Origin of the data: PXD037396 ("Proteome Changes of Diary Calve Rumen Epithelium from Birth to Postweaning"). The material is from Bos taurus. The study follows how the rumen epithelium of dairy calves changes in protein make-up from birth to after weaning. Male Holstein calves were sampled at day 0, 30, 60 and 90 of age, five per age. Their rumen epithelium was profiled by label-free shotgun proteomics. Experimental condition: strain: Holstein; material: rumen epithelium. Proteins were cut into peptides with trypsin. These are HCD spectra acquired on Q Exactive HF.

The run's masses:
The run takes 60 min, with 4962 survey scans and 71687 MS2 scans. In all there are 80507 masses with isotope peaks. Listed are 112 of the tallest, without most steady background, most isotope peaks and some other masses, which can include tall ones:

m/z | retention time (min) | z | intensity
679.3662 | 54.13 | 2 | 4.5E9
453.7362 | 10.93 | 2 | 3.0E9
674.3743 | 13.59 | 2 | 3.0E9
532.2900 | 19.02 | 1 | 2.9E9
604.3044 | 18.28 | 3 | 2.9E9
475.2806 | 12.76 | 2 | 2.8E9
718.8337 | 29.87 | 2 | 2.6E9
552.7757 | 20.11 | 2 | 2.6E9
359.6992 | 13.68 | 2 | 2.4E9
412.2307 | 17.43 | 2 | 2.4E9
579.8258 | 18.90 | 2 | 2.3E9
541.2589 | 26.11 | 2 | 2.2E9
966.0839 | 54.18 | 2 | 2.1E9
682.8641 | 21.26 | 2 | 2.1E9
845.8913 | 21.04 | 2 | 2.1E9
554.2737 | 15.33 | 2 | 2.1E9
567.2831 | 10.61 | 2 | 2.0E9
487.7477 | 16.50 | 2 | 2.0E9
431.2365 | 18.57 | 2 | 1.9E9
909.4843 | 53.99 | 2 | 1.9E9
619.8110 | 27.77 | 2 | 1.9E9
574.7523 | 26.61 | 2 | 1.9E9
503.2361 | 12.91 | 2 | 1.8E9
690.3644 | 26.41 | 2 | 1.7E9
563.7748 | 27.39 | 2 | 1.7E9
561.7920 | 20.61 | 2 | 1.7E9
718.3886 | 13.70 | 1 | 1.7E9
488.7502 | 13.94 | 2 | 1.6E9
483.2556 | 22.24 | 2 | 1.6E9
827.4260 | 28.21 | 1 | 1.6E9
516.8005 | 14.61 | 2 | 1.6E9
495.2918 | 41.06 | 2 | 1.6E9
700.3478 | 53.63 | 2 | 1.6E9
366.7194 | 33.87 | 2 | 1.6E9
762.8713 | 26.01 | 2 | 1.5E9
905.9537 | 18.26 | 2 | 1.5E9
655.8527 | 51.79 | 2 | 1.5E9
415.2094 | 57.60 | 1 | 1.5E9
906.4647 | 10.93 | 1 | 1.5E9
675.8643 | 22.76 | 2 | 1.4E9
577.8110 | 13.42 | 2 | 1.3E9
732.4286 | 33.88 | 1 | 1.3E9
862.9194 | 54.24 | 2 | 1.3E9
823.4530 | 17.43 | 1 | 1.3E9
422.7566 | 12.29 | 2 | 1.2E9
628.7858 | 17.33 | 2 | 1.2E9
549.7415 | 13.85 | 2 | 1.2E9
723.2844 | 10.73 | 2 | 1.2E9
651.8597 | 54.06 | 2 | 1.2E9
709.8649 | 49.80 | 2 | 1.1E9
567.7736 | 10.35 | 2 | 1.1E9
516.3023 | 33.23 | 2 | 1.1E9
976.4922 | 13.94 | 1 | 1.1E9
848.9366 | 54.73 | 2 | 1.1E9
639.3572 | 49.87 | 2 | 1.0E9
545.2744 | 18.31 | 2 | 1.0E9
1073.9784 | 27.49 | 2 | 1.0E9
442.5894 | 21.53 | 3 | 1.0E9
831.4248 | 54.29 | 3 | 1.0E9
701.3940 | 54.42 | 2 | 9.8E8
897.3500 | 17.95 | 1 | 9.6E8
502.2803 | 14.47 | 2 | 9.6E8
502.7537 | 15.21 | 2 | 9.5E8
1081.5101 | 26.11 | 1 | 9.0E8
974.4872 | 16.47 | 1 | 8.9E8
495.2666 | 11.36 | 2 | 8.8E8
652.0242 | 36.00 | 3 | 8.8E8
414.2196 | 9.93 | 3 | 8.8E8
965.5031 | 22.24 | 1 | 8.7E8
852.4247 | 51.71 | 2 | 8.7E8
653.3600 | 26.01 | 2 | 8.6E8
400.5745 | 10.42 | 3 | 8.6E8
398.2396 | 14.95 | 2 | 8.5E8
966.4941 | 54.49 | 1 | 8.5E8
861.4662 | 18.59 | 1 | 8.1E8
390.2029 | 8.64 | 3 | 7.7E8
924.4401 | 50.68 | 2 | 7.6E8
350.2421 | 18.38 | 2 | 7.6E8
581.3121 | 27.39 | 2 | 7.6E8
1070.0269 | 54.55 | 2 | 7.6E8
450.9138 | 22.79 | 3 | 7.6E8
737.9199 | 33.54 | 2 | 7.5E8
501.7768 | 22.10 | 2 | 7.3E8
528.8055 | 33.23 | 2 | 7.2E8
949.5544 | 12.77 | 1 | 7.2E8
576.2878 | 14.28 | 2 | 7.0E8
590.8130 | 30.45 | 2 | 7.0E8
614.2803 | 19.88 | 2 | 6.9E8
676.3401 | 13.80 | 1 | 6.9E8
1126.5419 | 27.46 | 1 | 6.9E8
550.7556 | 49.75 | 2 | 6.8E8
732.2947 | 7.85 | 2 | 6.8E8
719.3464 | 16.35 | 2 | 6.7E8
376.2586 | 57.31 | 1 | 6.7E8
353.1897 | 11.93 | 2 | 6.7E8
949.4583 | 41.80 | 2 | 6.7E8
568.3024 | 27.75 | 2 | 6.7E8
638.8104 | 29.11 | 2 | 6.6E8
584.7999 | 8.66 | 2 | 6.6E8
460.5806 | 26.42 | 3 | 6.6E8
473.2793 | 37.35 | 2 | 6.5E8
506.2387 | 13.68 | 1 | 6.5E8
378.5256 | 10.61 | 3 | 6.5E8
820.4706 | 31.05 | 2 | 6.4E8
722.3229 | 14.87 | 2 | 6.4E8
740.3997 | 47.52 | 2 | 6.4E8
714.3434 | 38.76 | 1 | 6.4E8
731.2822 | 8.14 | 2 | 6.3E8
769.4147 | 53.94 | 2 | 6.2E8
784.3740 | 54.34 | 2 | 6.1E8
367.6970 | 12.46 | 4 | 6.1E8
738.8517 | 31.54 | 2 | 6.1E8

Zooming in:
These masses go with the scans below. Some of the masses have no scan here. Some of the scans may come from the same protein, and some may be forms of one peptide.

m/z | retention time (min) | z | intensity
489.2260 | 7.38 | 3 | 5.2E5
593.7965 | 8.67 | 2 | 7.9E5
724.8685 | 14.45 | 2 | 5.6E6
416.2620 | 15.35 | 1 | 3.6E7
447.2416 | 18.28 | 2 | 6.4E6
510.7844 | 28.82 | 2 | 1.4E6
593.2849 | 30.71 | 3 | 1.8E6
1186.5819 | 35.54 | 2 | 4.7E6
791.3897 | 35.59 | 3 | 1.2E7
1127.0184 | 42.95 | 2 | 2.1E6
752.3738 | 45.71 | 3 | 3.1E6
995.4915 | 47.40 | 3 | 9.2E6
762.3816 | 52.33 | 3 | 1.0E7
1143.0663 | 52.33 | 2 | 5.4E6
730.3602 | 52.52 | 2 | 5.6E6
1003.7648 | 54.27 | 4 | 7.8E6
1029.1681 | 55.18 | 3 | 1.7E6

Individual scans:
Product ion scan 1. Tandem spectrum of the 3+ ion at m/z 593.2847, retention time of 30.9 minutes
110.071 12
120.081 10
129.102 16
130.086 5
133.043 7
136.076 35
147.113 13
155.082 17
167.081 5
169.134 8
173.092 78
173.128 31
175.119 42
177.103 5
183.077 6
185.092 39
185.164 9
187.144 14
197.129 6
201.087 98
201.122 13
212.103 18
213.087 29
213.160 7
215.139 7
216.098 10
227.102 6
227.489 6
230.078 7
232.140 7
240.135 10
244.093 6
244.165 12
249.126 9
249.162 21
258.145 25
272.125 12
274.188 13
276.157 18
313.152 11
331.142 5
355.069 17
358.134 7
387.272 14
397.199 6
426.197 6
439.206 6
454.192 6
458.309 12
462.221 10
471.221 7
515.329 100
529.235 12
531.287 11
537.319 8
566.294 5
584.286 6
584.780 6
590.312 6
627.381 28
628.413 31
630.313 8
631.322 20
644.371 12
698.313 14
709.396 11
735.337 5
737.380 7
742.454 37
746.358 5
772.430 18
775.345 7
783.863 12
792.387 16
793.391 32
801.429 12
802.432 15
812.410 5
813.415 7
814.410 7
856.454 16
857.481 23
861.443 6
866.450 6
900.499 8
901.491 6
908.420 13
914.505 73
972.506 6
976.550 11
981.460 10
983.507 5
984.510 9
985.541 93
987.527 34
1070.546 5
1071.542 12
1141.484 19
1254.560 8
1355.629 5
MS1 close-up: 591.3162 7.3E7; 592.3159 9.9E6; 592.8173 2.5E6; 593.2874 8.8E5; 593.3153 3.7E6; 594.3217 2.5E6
Candidates: no peptide assigned

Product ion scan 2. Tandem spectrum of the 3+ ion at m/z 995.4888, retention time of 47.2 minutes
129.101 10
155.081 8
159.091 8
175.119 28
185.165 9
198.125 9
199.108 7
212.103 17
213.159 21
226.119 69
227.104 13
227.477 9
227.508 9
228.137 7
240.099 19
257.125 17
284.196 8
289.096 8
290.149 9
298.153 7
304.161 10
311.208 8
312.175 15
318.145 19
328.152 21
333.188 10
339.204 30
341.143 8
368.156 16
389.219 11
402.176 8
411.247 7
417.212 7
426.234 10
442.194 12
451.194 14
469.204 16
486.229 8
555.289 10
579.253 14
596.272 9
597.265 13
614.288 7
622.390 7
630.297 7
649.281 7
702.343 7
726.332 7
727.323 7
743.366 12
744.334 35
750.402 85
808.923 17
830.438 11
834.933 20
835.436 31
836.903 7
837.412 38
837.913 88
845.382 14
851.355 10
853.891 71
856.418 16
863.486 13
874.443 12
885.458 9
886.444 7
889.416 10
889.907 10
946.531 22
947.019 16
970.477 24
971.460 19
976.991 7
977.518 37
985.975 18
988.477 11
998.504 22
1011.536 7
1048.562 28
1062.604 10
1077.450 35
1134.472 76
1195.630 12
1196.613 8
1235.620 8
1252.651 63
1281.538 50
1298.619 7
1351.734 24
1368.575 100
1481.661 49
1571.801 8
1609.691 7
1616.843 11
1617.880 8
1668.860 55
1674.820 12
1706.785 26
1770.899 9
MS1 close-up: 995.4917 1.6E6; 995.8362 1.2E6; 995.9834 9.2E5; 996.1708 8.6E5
Candidates: {"QQQTQFINPETPGYVGFANLPNQVHR at M+1": 0.20, "QQQTQFIN[Deamidated]PETPGYVGFANLPNQVHR": 0.20}
Protein: Septin-2 (SEPTIN2, Q2NKY7), if the peptide is right
Assignments, assuming the first: 750.402: y(6)+; 1252.651: y(11)+; 1668.860: y(15)+; 977.518: y(8)+; 744.334: b(6)-NH3+; 835.436: y(15)++ isotope; 175.119: y(1)+; 1048.562: y(9)+; 1351.734: y(12)+; 970.477: b(8)-H2O+; 998.504: y(18)++; 328.152: int(PET); 834.933: y(15)++; 318.145: int(PGY); 240.099: b(2)-NH3+; 971.460: b(8)-NH3+; 257.125: b(2)+; 368.156: b(3)-NH3+; 856.418: b(7)-H2O+; 469.204: b(4)-NH3+; 312.175: y(2)+; 597.265: b(5)-NH3+; 863.486: y(7)+; 874.443: b(7)+; 442.194: int(NPET); 1195.630: y(10)+; 988.477: b(8)+; 389.219: int(QFI); 596.272: b(5)-H2O+; 885.458: y(16)++; 1235.620: y(11)-NH3+; 341.143: int(NPE); 1571.801: y(14)+; 486.229: b(4)+; 417.212: int(PGYV); 411.247: y(3)+; 614.288: b(5)+; 1298.619: b(11)-NH3+

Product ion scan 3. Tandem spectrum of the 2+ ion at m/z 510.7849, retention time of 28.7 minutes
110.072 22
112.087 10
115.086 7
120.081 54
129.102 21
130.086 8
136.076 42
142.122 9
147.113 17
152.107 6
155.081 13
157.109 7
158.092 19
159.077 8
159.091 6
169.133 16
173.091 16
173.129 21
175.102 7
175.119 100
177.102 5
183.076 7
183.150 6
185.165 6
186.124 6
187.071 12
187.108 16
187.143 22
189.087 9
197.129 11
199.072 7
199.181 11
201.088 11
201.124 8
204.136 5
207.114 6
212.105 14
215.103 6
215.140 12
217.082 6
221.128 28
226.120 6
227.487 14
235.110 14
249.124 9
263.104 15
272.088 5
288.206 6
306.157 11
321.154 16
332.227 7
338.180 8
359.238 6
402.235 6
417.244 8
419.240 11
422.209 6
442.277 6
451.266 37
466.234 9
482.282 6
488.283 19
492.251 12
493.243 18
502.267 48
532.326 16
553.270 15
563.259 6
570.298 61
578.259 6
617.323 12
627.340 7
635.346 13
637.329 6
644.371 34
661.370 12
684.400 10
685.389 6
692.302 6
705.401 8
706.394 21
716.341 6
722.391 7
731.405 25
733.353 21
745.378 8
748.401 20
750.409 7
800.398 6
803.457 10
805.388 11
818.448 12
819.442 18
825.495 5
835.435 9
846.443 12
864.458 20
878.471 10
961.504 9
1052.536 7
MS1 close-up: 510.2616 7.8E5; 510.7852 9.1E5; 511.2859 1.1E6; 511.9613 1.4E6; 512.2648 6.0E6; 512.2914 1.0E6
Candidates: {"RNLADYLR": 0.99}
Protein: Proteasome subunit beta type-2 (PSMB2, Q5E9K0)
Assignments: 175.119: y(1)+; 570.298: b(5)+; 502.267: parent-NH3++; 136.076: Y immonium; 451.266: y(3)+; 733.353: b(6)+; 864.458: y(7)+; 158.092: y(1)-NH3+; 553.270: b(5)-NH3+; 818.448: a(7)+; 846.443: b(7)+; 112.087: R-NH3 immonium; 157.109: y(1)-H2O+; 750.409: y(6)+; 288.206: y(2)+; 716.341: b(6)-NH3+; 637.329: y(5)+
Probably co-isolated: LTFDSSFSPNTGKK (3+), giving 147.113: y(1)+; 215.140: b(2)+; 332.227: y(3)+; 644.371: y(6)+; 731.405: y(7)+; 878.471: y(8)+; 1052.536: y(10)+

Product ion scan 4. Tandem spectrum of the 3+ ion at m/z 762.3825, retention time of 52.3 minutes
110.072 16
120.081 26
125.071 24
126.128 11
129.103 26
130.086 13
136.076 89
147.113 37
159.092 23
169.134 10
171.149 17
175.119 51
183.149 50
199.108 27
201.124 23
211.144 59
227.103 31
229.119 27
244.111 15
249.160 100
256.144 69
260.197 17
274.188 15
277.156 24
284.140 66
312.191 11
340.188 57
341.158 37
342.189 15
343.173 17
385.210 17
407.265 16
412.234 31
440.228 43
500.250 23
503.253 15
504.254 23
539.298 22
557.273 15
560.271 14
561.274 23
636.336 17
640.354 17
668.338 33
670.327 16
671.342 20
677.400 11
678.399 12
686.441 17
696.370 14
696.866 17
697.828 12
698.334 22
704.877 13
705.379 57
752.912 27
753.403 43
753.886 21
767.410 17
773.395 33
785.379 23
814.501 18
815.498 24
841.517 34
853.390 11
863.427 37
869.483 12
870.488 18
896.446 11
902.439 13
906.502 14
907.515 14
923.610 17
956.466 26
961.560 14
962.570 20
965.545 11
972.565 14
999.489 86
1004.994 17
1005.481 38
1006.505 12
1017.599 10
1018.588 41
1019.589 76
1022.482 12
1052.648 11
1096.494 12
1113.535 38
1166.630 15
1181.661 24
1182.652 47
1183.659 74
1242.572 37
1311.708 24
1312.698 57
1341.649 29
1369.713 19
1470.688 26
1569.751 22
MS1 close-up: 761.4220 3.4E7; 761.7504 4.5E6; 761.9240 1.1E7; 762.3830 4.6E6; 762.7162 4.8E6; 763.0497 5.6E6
Candidates: {"LYPWGVVEVENPEHNDFLK": 0.99}
Protein: Septin-2 (SEPTIN2, Q2NKY7)
Assignments: 249.160: a(2)+; 136.076: Y immonium; 999.489: y(8)+; 440.228: int(PWGV); 1113.535: y(9)+; 147.113: y(1)+; 1242.572: y(10)+; 863.427: y(15)++; 773.395: y(6)+; 668.338: int(PWGVVE); 1341.649: y(11)+; 129.103: y(1)-H2O+; 1470.688: y(12)+; 120.081: F immonium; 956.466: y(16)++; 277.156: b(2)+; 159.092: W immonium; 785.379: y(13)++; 500.250: y(8)++; 1569.751: y(13)+; 539.298: int(PWGVV); 260.197: y(2)+; 636.336: y(5)+; 1004.994: y(17)++; 385.210: int(GVVE); 110.072: H immonium; 407.265: y(3)+; 670.327: y(17)+++; 557.273: y(9)++; 130.086: y(1)-NH3+; 902.439: y(7)+

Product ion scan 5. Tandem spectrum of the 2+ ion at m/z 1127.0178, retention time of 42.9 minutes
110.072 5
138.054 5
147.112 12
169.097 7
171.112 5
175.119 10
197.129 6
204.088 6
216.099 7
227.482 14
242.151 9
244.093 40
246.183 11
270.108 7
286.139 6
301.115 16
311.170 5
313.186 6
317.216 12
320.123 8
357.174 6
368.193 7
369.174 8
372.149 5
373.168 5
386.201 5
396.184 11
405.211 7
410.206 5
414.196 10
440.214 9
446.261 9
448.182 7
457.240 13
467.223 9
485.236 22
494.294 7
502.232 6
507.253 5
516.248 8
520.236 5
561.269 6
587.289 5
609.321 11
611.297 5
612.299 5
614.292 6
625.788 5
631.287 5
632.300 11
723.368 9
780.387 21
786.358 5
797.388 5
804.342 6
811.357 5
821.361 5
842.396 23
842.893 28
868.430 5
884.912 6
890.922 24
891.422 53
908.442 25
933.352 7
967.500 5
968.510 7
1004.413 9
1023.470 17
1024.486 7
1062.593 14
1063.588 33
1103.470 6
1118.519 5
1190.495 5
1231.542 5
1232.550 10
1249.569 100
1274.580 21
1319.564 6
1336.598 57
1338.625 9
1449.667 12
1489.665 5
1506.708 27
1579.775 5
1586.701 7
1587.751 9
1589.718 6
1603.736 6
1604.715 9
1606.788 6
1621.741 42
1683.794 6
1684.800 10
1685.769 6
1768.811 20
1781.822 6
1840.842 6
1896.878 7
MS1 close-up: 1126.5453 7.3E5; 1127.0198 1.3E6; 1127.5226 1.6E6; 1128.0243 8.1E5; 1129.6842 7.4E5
Candidates: {"GDALGAFN[Deamidated]GLSPEDQGNYEAVK": 0.99}
Protein: Retroviral-like aspartic protease 1 (A6QP17)
Assignments: 1249.569: y(11)+; 1336.598: y(12)+; 891.422: y(8)-NH3+; 1621.741: y(15)+; 244.093: b(3)+; 1506.708: y(14)+; 908.442: y(8)+; 485.236: b(6)+; 780.387: y(7)+; 1768.811: y(16)+; 1023.470: y(9)+; 301.115: int(DQG); 457.240: a(6)+; 147.112: y(1)+; 1449.667: y(13)+; 317.216: y(3)+; 609.321: y(5)+; 632.300: b(7)+; 396.184: b(5)-H2O+; 246.183: y(2)+; 1232.550: y(11)-NH3+; 414.196: b(5)+; 723.368: y(6)+; 242.151: int(ALG); 446.261: y(4)+; 467.223: b(6)-H2O+; 1604.715: y(15)-NH3+; 320.123: int(FN[Deamidated]G); 216.099: a(3)+; 1896.878: y(18)+; 884.912: y(16)++; 286.139: int(N[Deamidated]GL); 614.292: b(7)-H2O+; 1319.564: y(12)-NH3+; 313.186: int(ALGA); 1603.736: y(15)-H2O+; 804.342: b(9)+; 357.174: b(4)+; 171.112: int(LG); 1118.519: parent-NH3++; 1231.542: y(11)-H2O+; 811.357: y(15)++; 1489.665: y(14)-NH3+; 386.201: a(5)+; 373.168: int(N[Deamidated]GLS)

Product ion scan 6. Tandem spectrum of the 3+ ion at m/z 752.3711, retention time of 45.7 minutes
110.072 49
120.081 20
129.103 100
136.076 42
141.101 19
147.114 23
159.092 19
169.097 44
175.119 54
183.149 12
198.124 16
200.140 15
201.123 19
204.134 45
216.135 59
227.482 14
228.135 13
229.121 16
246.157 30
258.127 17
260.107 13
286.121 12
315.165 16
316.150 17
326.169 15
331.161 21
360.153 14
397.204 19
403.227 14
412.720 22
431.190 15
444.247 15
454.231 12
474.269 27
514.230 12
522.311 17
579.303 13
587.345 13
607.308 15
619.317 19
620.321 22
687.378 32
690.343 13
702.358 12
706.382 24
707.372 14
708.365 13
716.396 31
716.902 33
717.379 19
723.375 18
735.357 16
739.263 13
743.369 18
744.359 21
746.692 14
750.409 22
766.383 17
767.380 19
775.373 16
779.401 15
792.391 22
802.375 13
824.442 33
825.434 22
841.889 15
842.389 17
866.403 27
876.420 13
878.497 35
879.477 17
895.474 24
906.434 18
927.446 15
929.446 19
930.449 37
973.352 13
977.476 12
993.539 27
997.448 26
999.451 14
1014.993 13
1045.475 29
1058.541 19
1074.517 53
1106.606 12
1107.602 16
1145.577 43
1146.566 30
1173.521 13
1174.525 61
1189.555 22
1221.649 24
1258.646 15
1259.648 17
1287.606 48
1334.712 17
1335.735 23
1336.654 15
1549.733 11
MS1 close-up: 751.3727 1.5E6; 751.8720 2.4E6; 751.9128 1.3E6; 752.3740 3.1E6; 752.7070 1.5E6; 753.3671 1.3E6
Candidates: {"KSDIYVC[Carbamidomethyl]MISYAHNVAAQGK": 0.99}
Protein: Rab GDP dissociation inhibitor alpha (GDI1, P21856)
Assignments: 129.103: y(1)-H2O+; 216.135: b(2)+; 110.072: H immonium; 204.134: y(2)+; 1145.577: y(11)+; 136.076: Y immonium; 824.442: y(8)+; 687.378: y(7)+; 474.269: y(5)+; 866.403: b(7)+; 997.448: b(8)+; 895.474: y(9)+; 706.382: b(6)+; 147.114: y(1)+; 412.720: y(8)++; 331.161: b(3)+; 1058.541: y(10)+; 906.434: y(16)++; 316.150: int(SDI); 1259.648: y(12)+ isotope; 842.389: b(14)++ isotope; 315.165: y(3)-NH3+; 775.373: y(14)++; 198.124: b(2)-H2O+; 229.121: y(5)-NH3++; 1258.646: y(12)+; 444.247: b(4)+; 841.889: b(14)++; 607.308: b(5)+; 403.227: y(4)+; 746.692: parent-NH3+++; 1549.733: y(14)+

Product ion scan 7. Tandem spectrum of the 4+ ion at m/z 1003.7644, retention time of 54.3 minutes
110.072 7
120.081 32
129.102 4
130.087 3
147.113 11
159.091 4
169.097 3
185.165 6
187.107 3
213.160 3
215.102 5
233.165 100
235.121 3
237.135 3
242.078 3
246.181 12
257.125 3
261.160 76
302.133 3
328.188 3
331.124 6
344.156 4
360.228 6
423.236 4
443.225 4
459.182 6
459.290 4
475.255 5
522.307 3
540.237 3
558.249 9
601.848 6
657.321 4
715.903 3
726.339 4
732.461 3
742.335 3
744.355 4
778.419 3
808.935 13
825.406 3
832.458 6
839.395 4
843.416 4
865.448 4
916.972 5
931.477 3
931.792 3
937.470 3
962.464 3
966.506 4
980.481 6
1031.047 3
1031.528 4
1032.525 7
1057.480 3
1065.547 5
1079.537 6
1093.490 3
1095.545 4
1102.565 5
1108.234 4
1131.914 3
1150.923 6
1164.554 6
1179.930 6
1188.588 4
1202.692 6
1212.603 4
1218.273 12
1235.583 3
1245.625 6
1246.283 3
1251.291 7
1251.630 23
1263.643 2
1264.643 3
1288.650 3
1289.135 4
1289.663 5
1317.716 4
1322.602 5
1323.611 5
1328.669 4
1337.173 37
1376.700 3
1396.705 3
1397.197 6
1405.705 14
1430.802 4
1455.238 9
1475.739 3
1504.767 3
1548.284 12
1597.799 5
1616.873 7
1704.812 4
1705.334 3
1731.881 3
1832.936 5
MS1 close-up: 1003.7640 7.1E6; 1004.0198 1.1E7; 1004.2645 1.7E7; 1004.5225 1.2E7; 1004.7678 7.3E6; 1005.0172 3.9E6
Candidates: {"FLVDSGAQVSVVHPSLWEEVTDGELDTLRPFENVVK": 0.99}
Protein: Retroviral-like aspartic protease 1 (A6QP17)
Assignments: 233.165: a(2)+; 261.160: b(2)+; 1337.173: y(23)++; 120.081: F immonium; 1251.630: y(34)+++ isotope; 808.935: y(14)++; 246.181: y(2)+; 1218.273: y(33)+++; 1548.284: y(27)++; 147.113: y(1)+; 1455.238: y(25)++; 1251.291: y(34)+++; 1616.873: y(14)+; 1032.525: y(27)+++; 110.072: H immonium; 1179.930: y(32)+++; 331.124: int(DSGA); 832.458: y(7)+; 1397.197: y(24)-NH3++; 185.165: int(LV-CO); 360.228: b(3)+; 1150.923: y(31)+++; 601.848: y(10)++; 1202.692: y(10)+; 475.255: b(4)+; 916.972: y(16)++; 215.102: int(VD); 1832.936: y(16)+; 1065.547: y(28)+++; 1108.234: y(29)+++; 1188.588: y(20)++; 1317.716: y(11)+; 344.156: int(SGAQ); 1328.669: y(23)-NH3++; 1095.545: y(19)++; 459.290: y(4)+; 159.091: W immonium; 966.506: y(17)++; 423.236: int(SVVH); 129.102: y(1)-H2O+; 1430.802: y(12)+; 187.107: int(VS); 130.087: y(1)-NH3+; 1504.767: y(26)++; 328.188: int(LVD); 1288.650: y(22)++; 257.125: int(GAQ); 169.097: int(VS-H2O); 213.160: int(LV); 1396.705: y(24)-H2O++; 715.903: y(12)++; 1731.881: y(15)+; 235.121: int(HP); 742.335: int(PSLWEE); 237.135: int(VH); 1131.914: y(30)+++; 302.133: int(VDS); 937.470: y(24)+++

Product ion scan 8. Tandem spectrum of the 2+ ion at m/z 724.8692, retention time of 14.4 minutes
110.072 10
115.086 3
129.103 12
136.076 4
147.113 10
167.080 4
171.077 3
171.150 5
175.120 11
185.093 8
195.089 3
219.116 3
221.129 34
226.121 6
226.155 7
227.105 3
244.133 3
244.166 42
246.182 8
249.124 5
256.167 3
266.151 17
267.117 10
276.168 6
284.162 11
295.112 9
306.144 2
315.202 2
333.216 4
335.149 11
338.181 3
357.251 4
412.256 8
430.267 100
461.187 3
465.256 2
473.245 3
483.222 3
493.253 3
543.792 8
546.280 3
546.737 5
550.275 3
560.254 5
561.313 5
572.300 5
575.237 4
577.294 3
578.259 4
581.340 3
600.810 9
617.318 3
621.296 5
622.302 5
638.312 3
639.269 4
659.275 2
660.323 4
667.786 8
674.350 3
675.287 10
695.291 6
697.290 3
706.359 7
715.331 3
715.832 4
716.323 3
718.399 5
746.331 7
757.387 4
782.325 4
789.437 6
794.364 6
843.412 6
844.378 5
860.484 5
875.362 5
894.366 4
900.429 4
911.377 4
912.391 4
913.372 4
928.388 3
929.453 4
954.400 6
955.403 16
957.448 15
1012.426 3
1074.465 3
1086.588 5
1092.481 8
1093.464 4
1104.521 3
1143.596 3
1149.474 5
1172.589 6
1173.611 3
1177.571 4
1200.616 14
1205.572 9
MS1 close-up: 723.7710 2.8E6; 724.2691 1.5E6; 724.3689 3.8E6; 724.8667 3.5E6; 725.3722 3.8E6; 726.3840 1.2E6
Candidates: {"TFGGPEAAHSHLPK": 0.99}
Protein: Retroviral-like aspartic protease 1 (A6QP17)
Assignments: 244.166: y(2)+; 221.129: a(2)+; 1200.616: y(12)+; 129.103: y(1)-H2O+; 110.072: H immonium; 147.113: y(1)+; 1205.572: b(12)+; 600.810: y(12)++; 1092.481: b(11)+; 543.792: y(10)++; 226.155: y(2)-H2O+; 789.437: y(7)+; 718.399: y(6)+; 1086.588: y(10)+; 860.484: y(8)+; 572.300: y(11)++; 249.124: b(2)+; 357.251: y(3)+; 1177.571: a(12)+; 674.350: y(13)++; 1143.596: y(11)+; 581.340: y(5)+; 338.181: int(SHL); 1074.465: b(11)-H2O+; 306.144: b(3)+

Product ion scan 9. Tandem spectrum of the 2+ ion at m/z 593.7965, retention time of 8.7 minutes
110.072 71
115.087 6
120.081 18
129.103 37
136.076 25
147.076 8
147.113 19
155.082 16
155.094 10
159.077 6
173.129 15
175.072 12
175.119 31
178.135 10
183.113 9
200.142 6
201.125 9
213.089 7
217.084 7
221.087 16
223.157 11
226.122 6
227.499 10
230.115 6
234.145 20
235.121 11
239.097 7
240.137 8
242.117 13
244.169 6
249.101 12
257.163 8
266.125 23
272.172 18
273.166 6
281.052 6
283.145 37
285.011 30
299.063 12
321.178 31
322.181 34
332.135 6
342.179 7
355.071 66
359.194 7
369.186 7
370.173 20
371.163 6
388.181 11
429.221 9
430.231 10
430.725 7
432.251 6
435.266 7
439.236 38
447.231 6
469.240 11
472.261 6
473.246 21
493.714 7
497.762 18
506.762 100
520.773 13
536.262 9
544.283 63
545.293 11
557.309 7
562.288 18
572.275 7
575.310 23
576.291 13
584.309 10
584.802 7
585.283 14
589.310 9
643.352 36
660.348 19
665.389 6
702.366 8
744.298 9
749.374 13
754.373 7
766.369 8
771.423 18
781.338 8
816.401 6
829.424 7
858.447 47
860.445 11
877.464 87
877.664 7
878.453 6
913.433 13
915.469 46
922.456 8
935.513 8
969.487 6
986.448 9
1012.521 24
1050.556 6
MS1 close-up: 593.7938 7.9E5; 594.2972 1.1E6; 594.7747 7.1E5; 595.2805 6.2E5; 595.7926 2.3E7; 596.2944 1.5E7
Candidates: {"SSPGSQVASNPR": 0.99}
Protein: 5'-3' exoribonuclease (XRN2, F1MKX7)
Assignments: 506.762: y(10)++; 544.283: y(5)+; 858.447: y(8)+; 915.469: y(9)+; 643.352: y(6)+; 322.181: y(6)++; 175.119: y(1)+; 1012.521: y(10)+; 473.246: y(4)+; 370.173: int(PGSQ); 497.762: y(10)-H2O++; 771.423: y(7)+; 272.172: y(2)+; 585.283: parent-NH3++; 175.072: b(2)+; 469.240: int(PGSQV); 147.076: a(2)+; 369.186: y(3)-NH3+

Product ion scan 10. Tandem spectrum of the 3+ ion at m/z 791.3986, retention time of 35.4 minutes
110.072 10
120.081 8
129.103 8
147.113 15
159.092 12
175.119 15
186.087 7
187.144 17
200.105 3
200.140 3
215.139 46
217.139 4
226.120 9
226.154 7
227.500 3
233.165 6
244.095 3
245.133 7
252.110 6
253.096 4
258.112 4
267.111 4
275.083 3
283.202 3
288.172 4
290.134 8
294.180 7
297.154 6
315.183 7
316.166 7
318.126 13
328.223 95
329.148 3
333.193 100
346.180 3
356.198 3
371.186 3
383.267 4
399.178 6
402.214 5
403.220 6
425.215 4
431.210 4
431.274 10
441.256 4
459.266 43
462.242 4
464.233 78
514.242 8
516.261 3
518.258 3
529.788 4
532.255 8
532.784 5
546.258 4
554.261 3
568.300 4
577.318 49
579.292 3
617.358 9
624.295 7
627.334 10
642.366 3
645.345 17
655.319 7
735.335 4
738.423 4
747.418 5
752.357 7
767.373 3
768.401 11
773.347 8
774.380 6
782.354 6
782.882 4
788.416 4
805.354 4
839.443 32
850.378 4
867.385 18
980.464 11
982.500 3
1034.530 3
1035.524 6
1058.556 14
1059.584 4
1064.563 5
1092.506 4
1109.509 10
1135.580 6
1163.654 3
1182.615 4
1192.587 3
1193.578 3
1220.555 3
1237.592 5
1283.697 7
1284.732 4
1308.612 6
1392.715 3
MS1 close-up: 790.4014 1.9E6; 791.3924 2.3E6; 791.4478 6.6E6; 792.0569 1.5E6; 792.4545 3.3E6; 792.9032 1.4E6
Candidates: {"FLQEHLAPQAQEIDQSNEFK": 0.90}
Protein: Isovaleryl-CoA dehydrogenase, mitochondrial (IVD, Q3SZI8)
Assignments: 839.443: b(7)+; 867.385: y(7)+; 147.113: y(1)+; 768.401: b(6)+; 980.464: y(8)+; 1109.509: y(9)+; 110.072: H immonium; 120.081: F immonium; 129.103: y(1)-H2O+; 752.357: y(6)+; 294.180: y(2)+; 624.295: y(5)+; 655.319: b(5)+; 233.165: a(2)+; 1308.612: y(11)+; 1135.580: b(10)+; 297.154: int(APQ); 1064.563: b(9)+; 532.784: b(9)++; 1237.592: y(10)+; 568.300: b(10)++; 546.258: y(9)-H2O++; 425.215: int(PQAQ); 1092.506: y(9)-NH3+; 735.335: y(6)-NH3+; 767.373: y(13)++; 1220.555: y(10)-NH3+; 518.258: b(4)+; 1392.715: b(12)+; 554.261: int(PQAQE); 329.148: int(AQE)

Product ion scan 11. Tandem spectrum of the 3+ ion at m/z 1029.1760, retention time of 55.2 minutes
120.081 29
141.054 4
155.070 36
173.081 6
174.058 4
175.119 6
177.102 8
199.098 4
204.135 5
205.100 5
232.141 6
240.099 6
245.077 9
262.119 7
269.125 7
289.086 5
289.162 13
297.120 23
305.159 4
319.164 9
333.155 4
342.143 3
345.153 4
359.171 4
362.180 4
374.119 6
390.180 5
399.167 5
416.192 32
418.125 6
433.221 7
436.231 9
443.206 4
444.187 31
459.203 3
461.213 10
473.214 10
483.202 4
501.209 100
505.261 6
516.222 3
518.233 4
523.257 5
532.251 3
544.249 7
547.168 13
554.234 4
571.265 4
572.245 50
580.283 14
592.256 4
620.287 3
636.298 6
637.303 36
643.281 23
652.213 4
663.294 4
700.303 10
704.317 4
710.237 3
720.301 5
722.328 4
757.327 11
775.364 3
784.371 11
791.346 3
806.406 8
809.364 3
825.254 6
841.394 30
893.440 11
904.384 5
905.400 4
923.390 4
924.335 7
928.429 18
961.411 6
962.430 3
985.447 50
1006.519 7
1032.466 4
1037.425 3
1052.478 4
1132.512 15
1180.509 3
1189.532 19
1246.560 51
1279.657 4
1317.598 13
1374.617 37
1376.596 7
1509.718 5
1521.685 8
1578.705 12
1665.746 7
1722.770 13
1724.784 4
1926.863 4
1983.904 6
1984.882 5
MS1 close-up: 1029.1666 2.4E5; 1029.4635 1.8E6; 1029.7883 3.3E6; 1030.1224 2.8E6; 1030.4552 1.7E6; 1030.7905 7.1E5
Candidates: unknown

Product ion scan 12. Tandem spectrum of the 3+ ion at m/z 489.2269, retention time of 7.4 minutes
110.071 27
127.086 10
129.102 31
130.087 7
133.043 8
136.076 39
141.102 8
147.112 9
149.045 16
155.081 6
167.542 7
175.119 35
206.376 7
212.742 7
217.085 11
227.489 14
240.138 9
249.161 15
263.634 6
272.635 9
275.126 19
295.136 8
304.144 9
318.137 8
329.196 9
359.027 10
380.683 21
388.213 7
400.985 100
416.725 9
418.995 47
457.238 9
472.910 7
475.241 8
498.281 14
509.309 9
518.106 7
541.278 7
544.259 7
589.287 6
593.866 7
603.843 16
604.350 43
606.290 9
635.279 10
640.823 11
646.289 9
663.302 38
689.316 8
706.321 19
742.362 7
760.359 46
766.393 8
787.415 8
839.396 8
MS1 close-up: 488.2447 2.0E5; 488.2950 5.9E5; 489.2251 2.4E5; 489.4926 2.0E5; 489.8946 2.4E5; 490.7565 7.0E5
Candidates: {"HHLSC[Carbamidomethyl]APGSQTDR": 0.99}
Protein: Crystallin beta-gamma domain containing 3 (CRYBG3, G3MZ11)
Assignments: 760.359: y(7)+; 663.302: y(6)+; 175.119: y(1)+; 110.071: H immonium; 380.683: y(7)++; 706.321: b(6)+; 275.126: b(2)+; 635.279: b(5)+; 457.238: b(4)-H2O+; 606.290: y(5)+; 646.289: b(12)++; 295.136: y(5)-NH3++; 318.137: b(5)++; 133.043: C(cam) immonium; 475.241: b(4)+; 742.362: y(7)-H2O+; 388.213: b(3)+

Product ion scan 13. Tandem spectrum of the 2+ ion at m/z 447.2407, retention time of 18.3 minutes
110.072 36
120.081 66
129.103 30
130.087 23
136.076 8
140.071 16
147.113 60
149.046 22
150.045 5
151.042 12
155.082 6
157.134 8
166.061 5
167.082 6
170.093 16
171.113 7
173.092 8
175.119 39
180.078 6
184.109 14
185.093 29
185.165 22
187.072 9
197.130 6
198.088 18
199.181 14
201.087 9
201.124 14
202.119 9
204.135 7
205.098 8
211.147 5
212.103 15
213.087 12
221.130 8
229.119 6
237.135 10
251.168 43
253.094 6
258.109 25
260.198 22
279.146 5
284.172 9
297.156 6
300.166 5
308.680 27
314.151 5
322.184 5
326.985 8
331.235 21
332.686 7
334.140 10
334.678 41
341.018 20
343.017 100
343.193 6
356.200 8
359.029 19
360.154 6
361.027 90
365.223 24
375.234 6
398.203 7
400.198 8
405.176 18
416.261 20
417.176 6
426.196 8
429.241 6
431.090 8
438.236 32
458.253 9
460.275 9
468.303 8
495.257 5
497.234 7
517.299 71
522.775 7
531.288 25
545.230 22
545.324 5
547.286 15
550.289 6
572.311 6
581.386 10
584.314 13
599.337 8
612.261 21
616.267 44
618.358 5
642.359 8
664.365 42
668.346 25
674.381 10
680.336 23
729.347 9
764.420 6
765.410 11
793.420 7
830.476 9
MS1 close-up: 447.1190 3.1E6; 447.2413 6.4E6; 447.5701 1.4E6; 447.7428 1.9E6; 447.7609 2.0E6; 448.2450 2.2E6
Candidates: {"QTFGEAIK": 0.99}
Protein: Cathepsin D (CTSD, P80209)
Assignments: 517.299: y(5)+; 120.081: F immonium; 147.113: y(1)+; 616.267: b(6)-H2O+; 664.365: y(6)+; 438.236: parent-H2O++; 129.103: y(1)-H2O+; 258.109: int(GEA); 130.087: y(1)-NH3+; 545.230: b(5)-H2O+; 260.198: y(2)+; 331.235: y(3)+; 405.176: int(FGEA); 212.103: b(2)-H2O+; 213.087: b(2)-NH3+; 765.410: y(7)+; 334.140: int(FGE); 460.275: y(4)+; 202.119: a(2)+; 729.347: b(7)-H2O+; 332.686: y(6)++; 360.154: b(3)-NH3+; 417.176: b(4)-NH3+

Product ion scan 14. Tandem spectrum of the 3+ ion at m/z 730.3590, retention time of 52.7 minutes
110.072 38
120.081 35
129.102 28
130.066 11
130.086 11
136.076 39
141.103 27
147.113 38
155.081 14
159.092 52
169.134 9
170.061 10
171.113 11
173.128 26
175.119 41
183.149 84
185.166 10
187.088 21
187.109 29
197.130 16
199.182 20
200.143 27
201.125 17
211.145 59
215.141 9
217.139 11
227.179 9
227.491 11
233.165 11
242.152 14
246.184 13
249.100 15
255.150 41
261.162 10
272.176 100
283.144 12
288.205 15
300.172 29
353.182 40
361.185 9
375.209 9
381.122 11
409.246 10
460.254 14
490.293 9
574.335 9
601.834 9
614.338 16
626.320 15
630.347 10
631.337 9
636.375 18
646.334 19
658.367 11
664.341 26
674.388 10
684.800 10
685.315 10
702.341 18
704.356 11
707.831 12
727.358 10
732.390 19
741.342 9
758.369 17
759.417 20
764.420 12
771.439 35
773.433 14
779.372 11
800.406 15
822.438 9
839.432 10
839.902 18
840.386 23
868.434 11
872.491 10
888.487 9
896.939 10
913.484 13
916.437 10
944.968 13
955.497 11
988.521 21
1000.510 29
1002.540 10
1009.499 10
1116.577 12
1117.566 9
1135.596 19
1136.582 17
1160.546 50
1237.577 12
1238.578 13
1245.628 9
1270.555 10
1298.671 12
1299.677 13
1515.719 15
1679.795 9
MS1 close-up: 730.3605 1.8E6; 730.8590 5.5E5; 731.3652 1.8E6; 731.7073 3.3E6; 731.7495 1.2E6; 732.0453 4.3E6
Candidates: {"WLPLYGC[Carbamidomethyl]YFSQHGGIYVK at M+1": 0.99}
Protein: 1-acylglycerol-3-phosphate O-acyltransferase 5 (AGPAT5, A0A3S5ZPU2)
Assignments: 272.176: a(2)+; 159.092: W immonium; 136.076: Y immonium; 110.072: H immonium; 147.113: y(1)+; 120.081: F immonium; 300.172: b(2)+; 129.102: y(1)-H2O+; 988.521: y(9)+; 1135.596: y(10)+; 839.902: y(14)++; 636.375: y(6)+; 758.369: y(13)++; 1515.719: y(13)+; 773.433: y(7)+; 944.968: y(16)++; 246.184: y(2)+; 1299.677: y(11)+ isotope; 1298.671: y(11)+; 130.086: y(1)-NH3+; 381.122: int(YGC[Carbamidomethyl]); 409.246: y(3)+; 1117.566: y(10)-H2O+

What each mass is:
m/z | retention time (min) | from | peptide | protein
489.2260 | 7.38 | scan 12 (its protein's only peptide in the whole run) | HHLSC[Carbamidomethyl]APGSQTDR | CRYBG3 (rests on one peptide)
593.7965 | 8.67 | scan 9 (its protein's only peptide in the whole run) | SSPGSQVASNPR | XRN2 (rests on one peptide)
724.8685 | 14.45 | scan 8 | TFGGPEAAHSHLPK | Retroviral-like aspartic protease 1 (A6QP17)
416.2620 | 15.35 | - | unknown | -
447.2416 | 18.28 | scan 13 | QTFGEAIK | CTSD
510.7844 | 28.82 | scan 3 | RNLADYLR | PSMB2
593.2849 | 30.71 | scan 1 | unknown | -
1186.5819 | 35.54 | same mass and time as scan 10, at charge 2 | FLQEHLAPQAQEIDQSNEFK | IVD
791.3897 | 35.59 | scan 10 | FLQEHLAPQAQEIDQSNEFK | IVD
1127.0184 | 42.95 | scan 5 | GDALGAFN[Deamidated]GLSPEDQGNYEAVK | Retroviral-like aspartic protease 1 (A6QP17)
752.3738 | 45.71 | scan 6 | KSDIYVC[Carbamidomethyl]MISYAHNVAAQGK | GDI1
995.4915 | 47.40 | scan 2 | QQQTQFINPETPGYVGFANLPNQVHR at M+1 (only a guess) | SEPTIN2, if the peptide is right
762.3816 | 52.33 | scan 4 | LYPWGVVEVENPEHNDFLK | SEPTIN2
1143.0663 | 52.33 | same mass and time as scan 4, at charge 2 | LYPWGVVEVENPEHNDFLK | SEPTIN2
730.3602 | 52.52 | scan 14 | WLPLYGC[Carbamidomethyl]YFSQHGGIYVK at M+1 | AGPAT5
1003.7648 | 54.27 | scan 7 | FLVDSGAQVSVVHPSLWEEVTDGELDTLRPFENVVK | Retroviral-like aspartic protease 1 (A6QP17)
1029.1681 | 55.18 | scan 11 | unknown | -

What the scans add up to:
- Scans 5, 7 and 8: 3 peptides of Retroviral-like aspartic protease 1 (A6QP17). These scans cover residues 114-135, 141-154 and 179-214 of its 313 residues.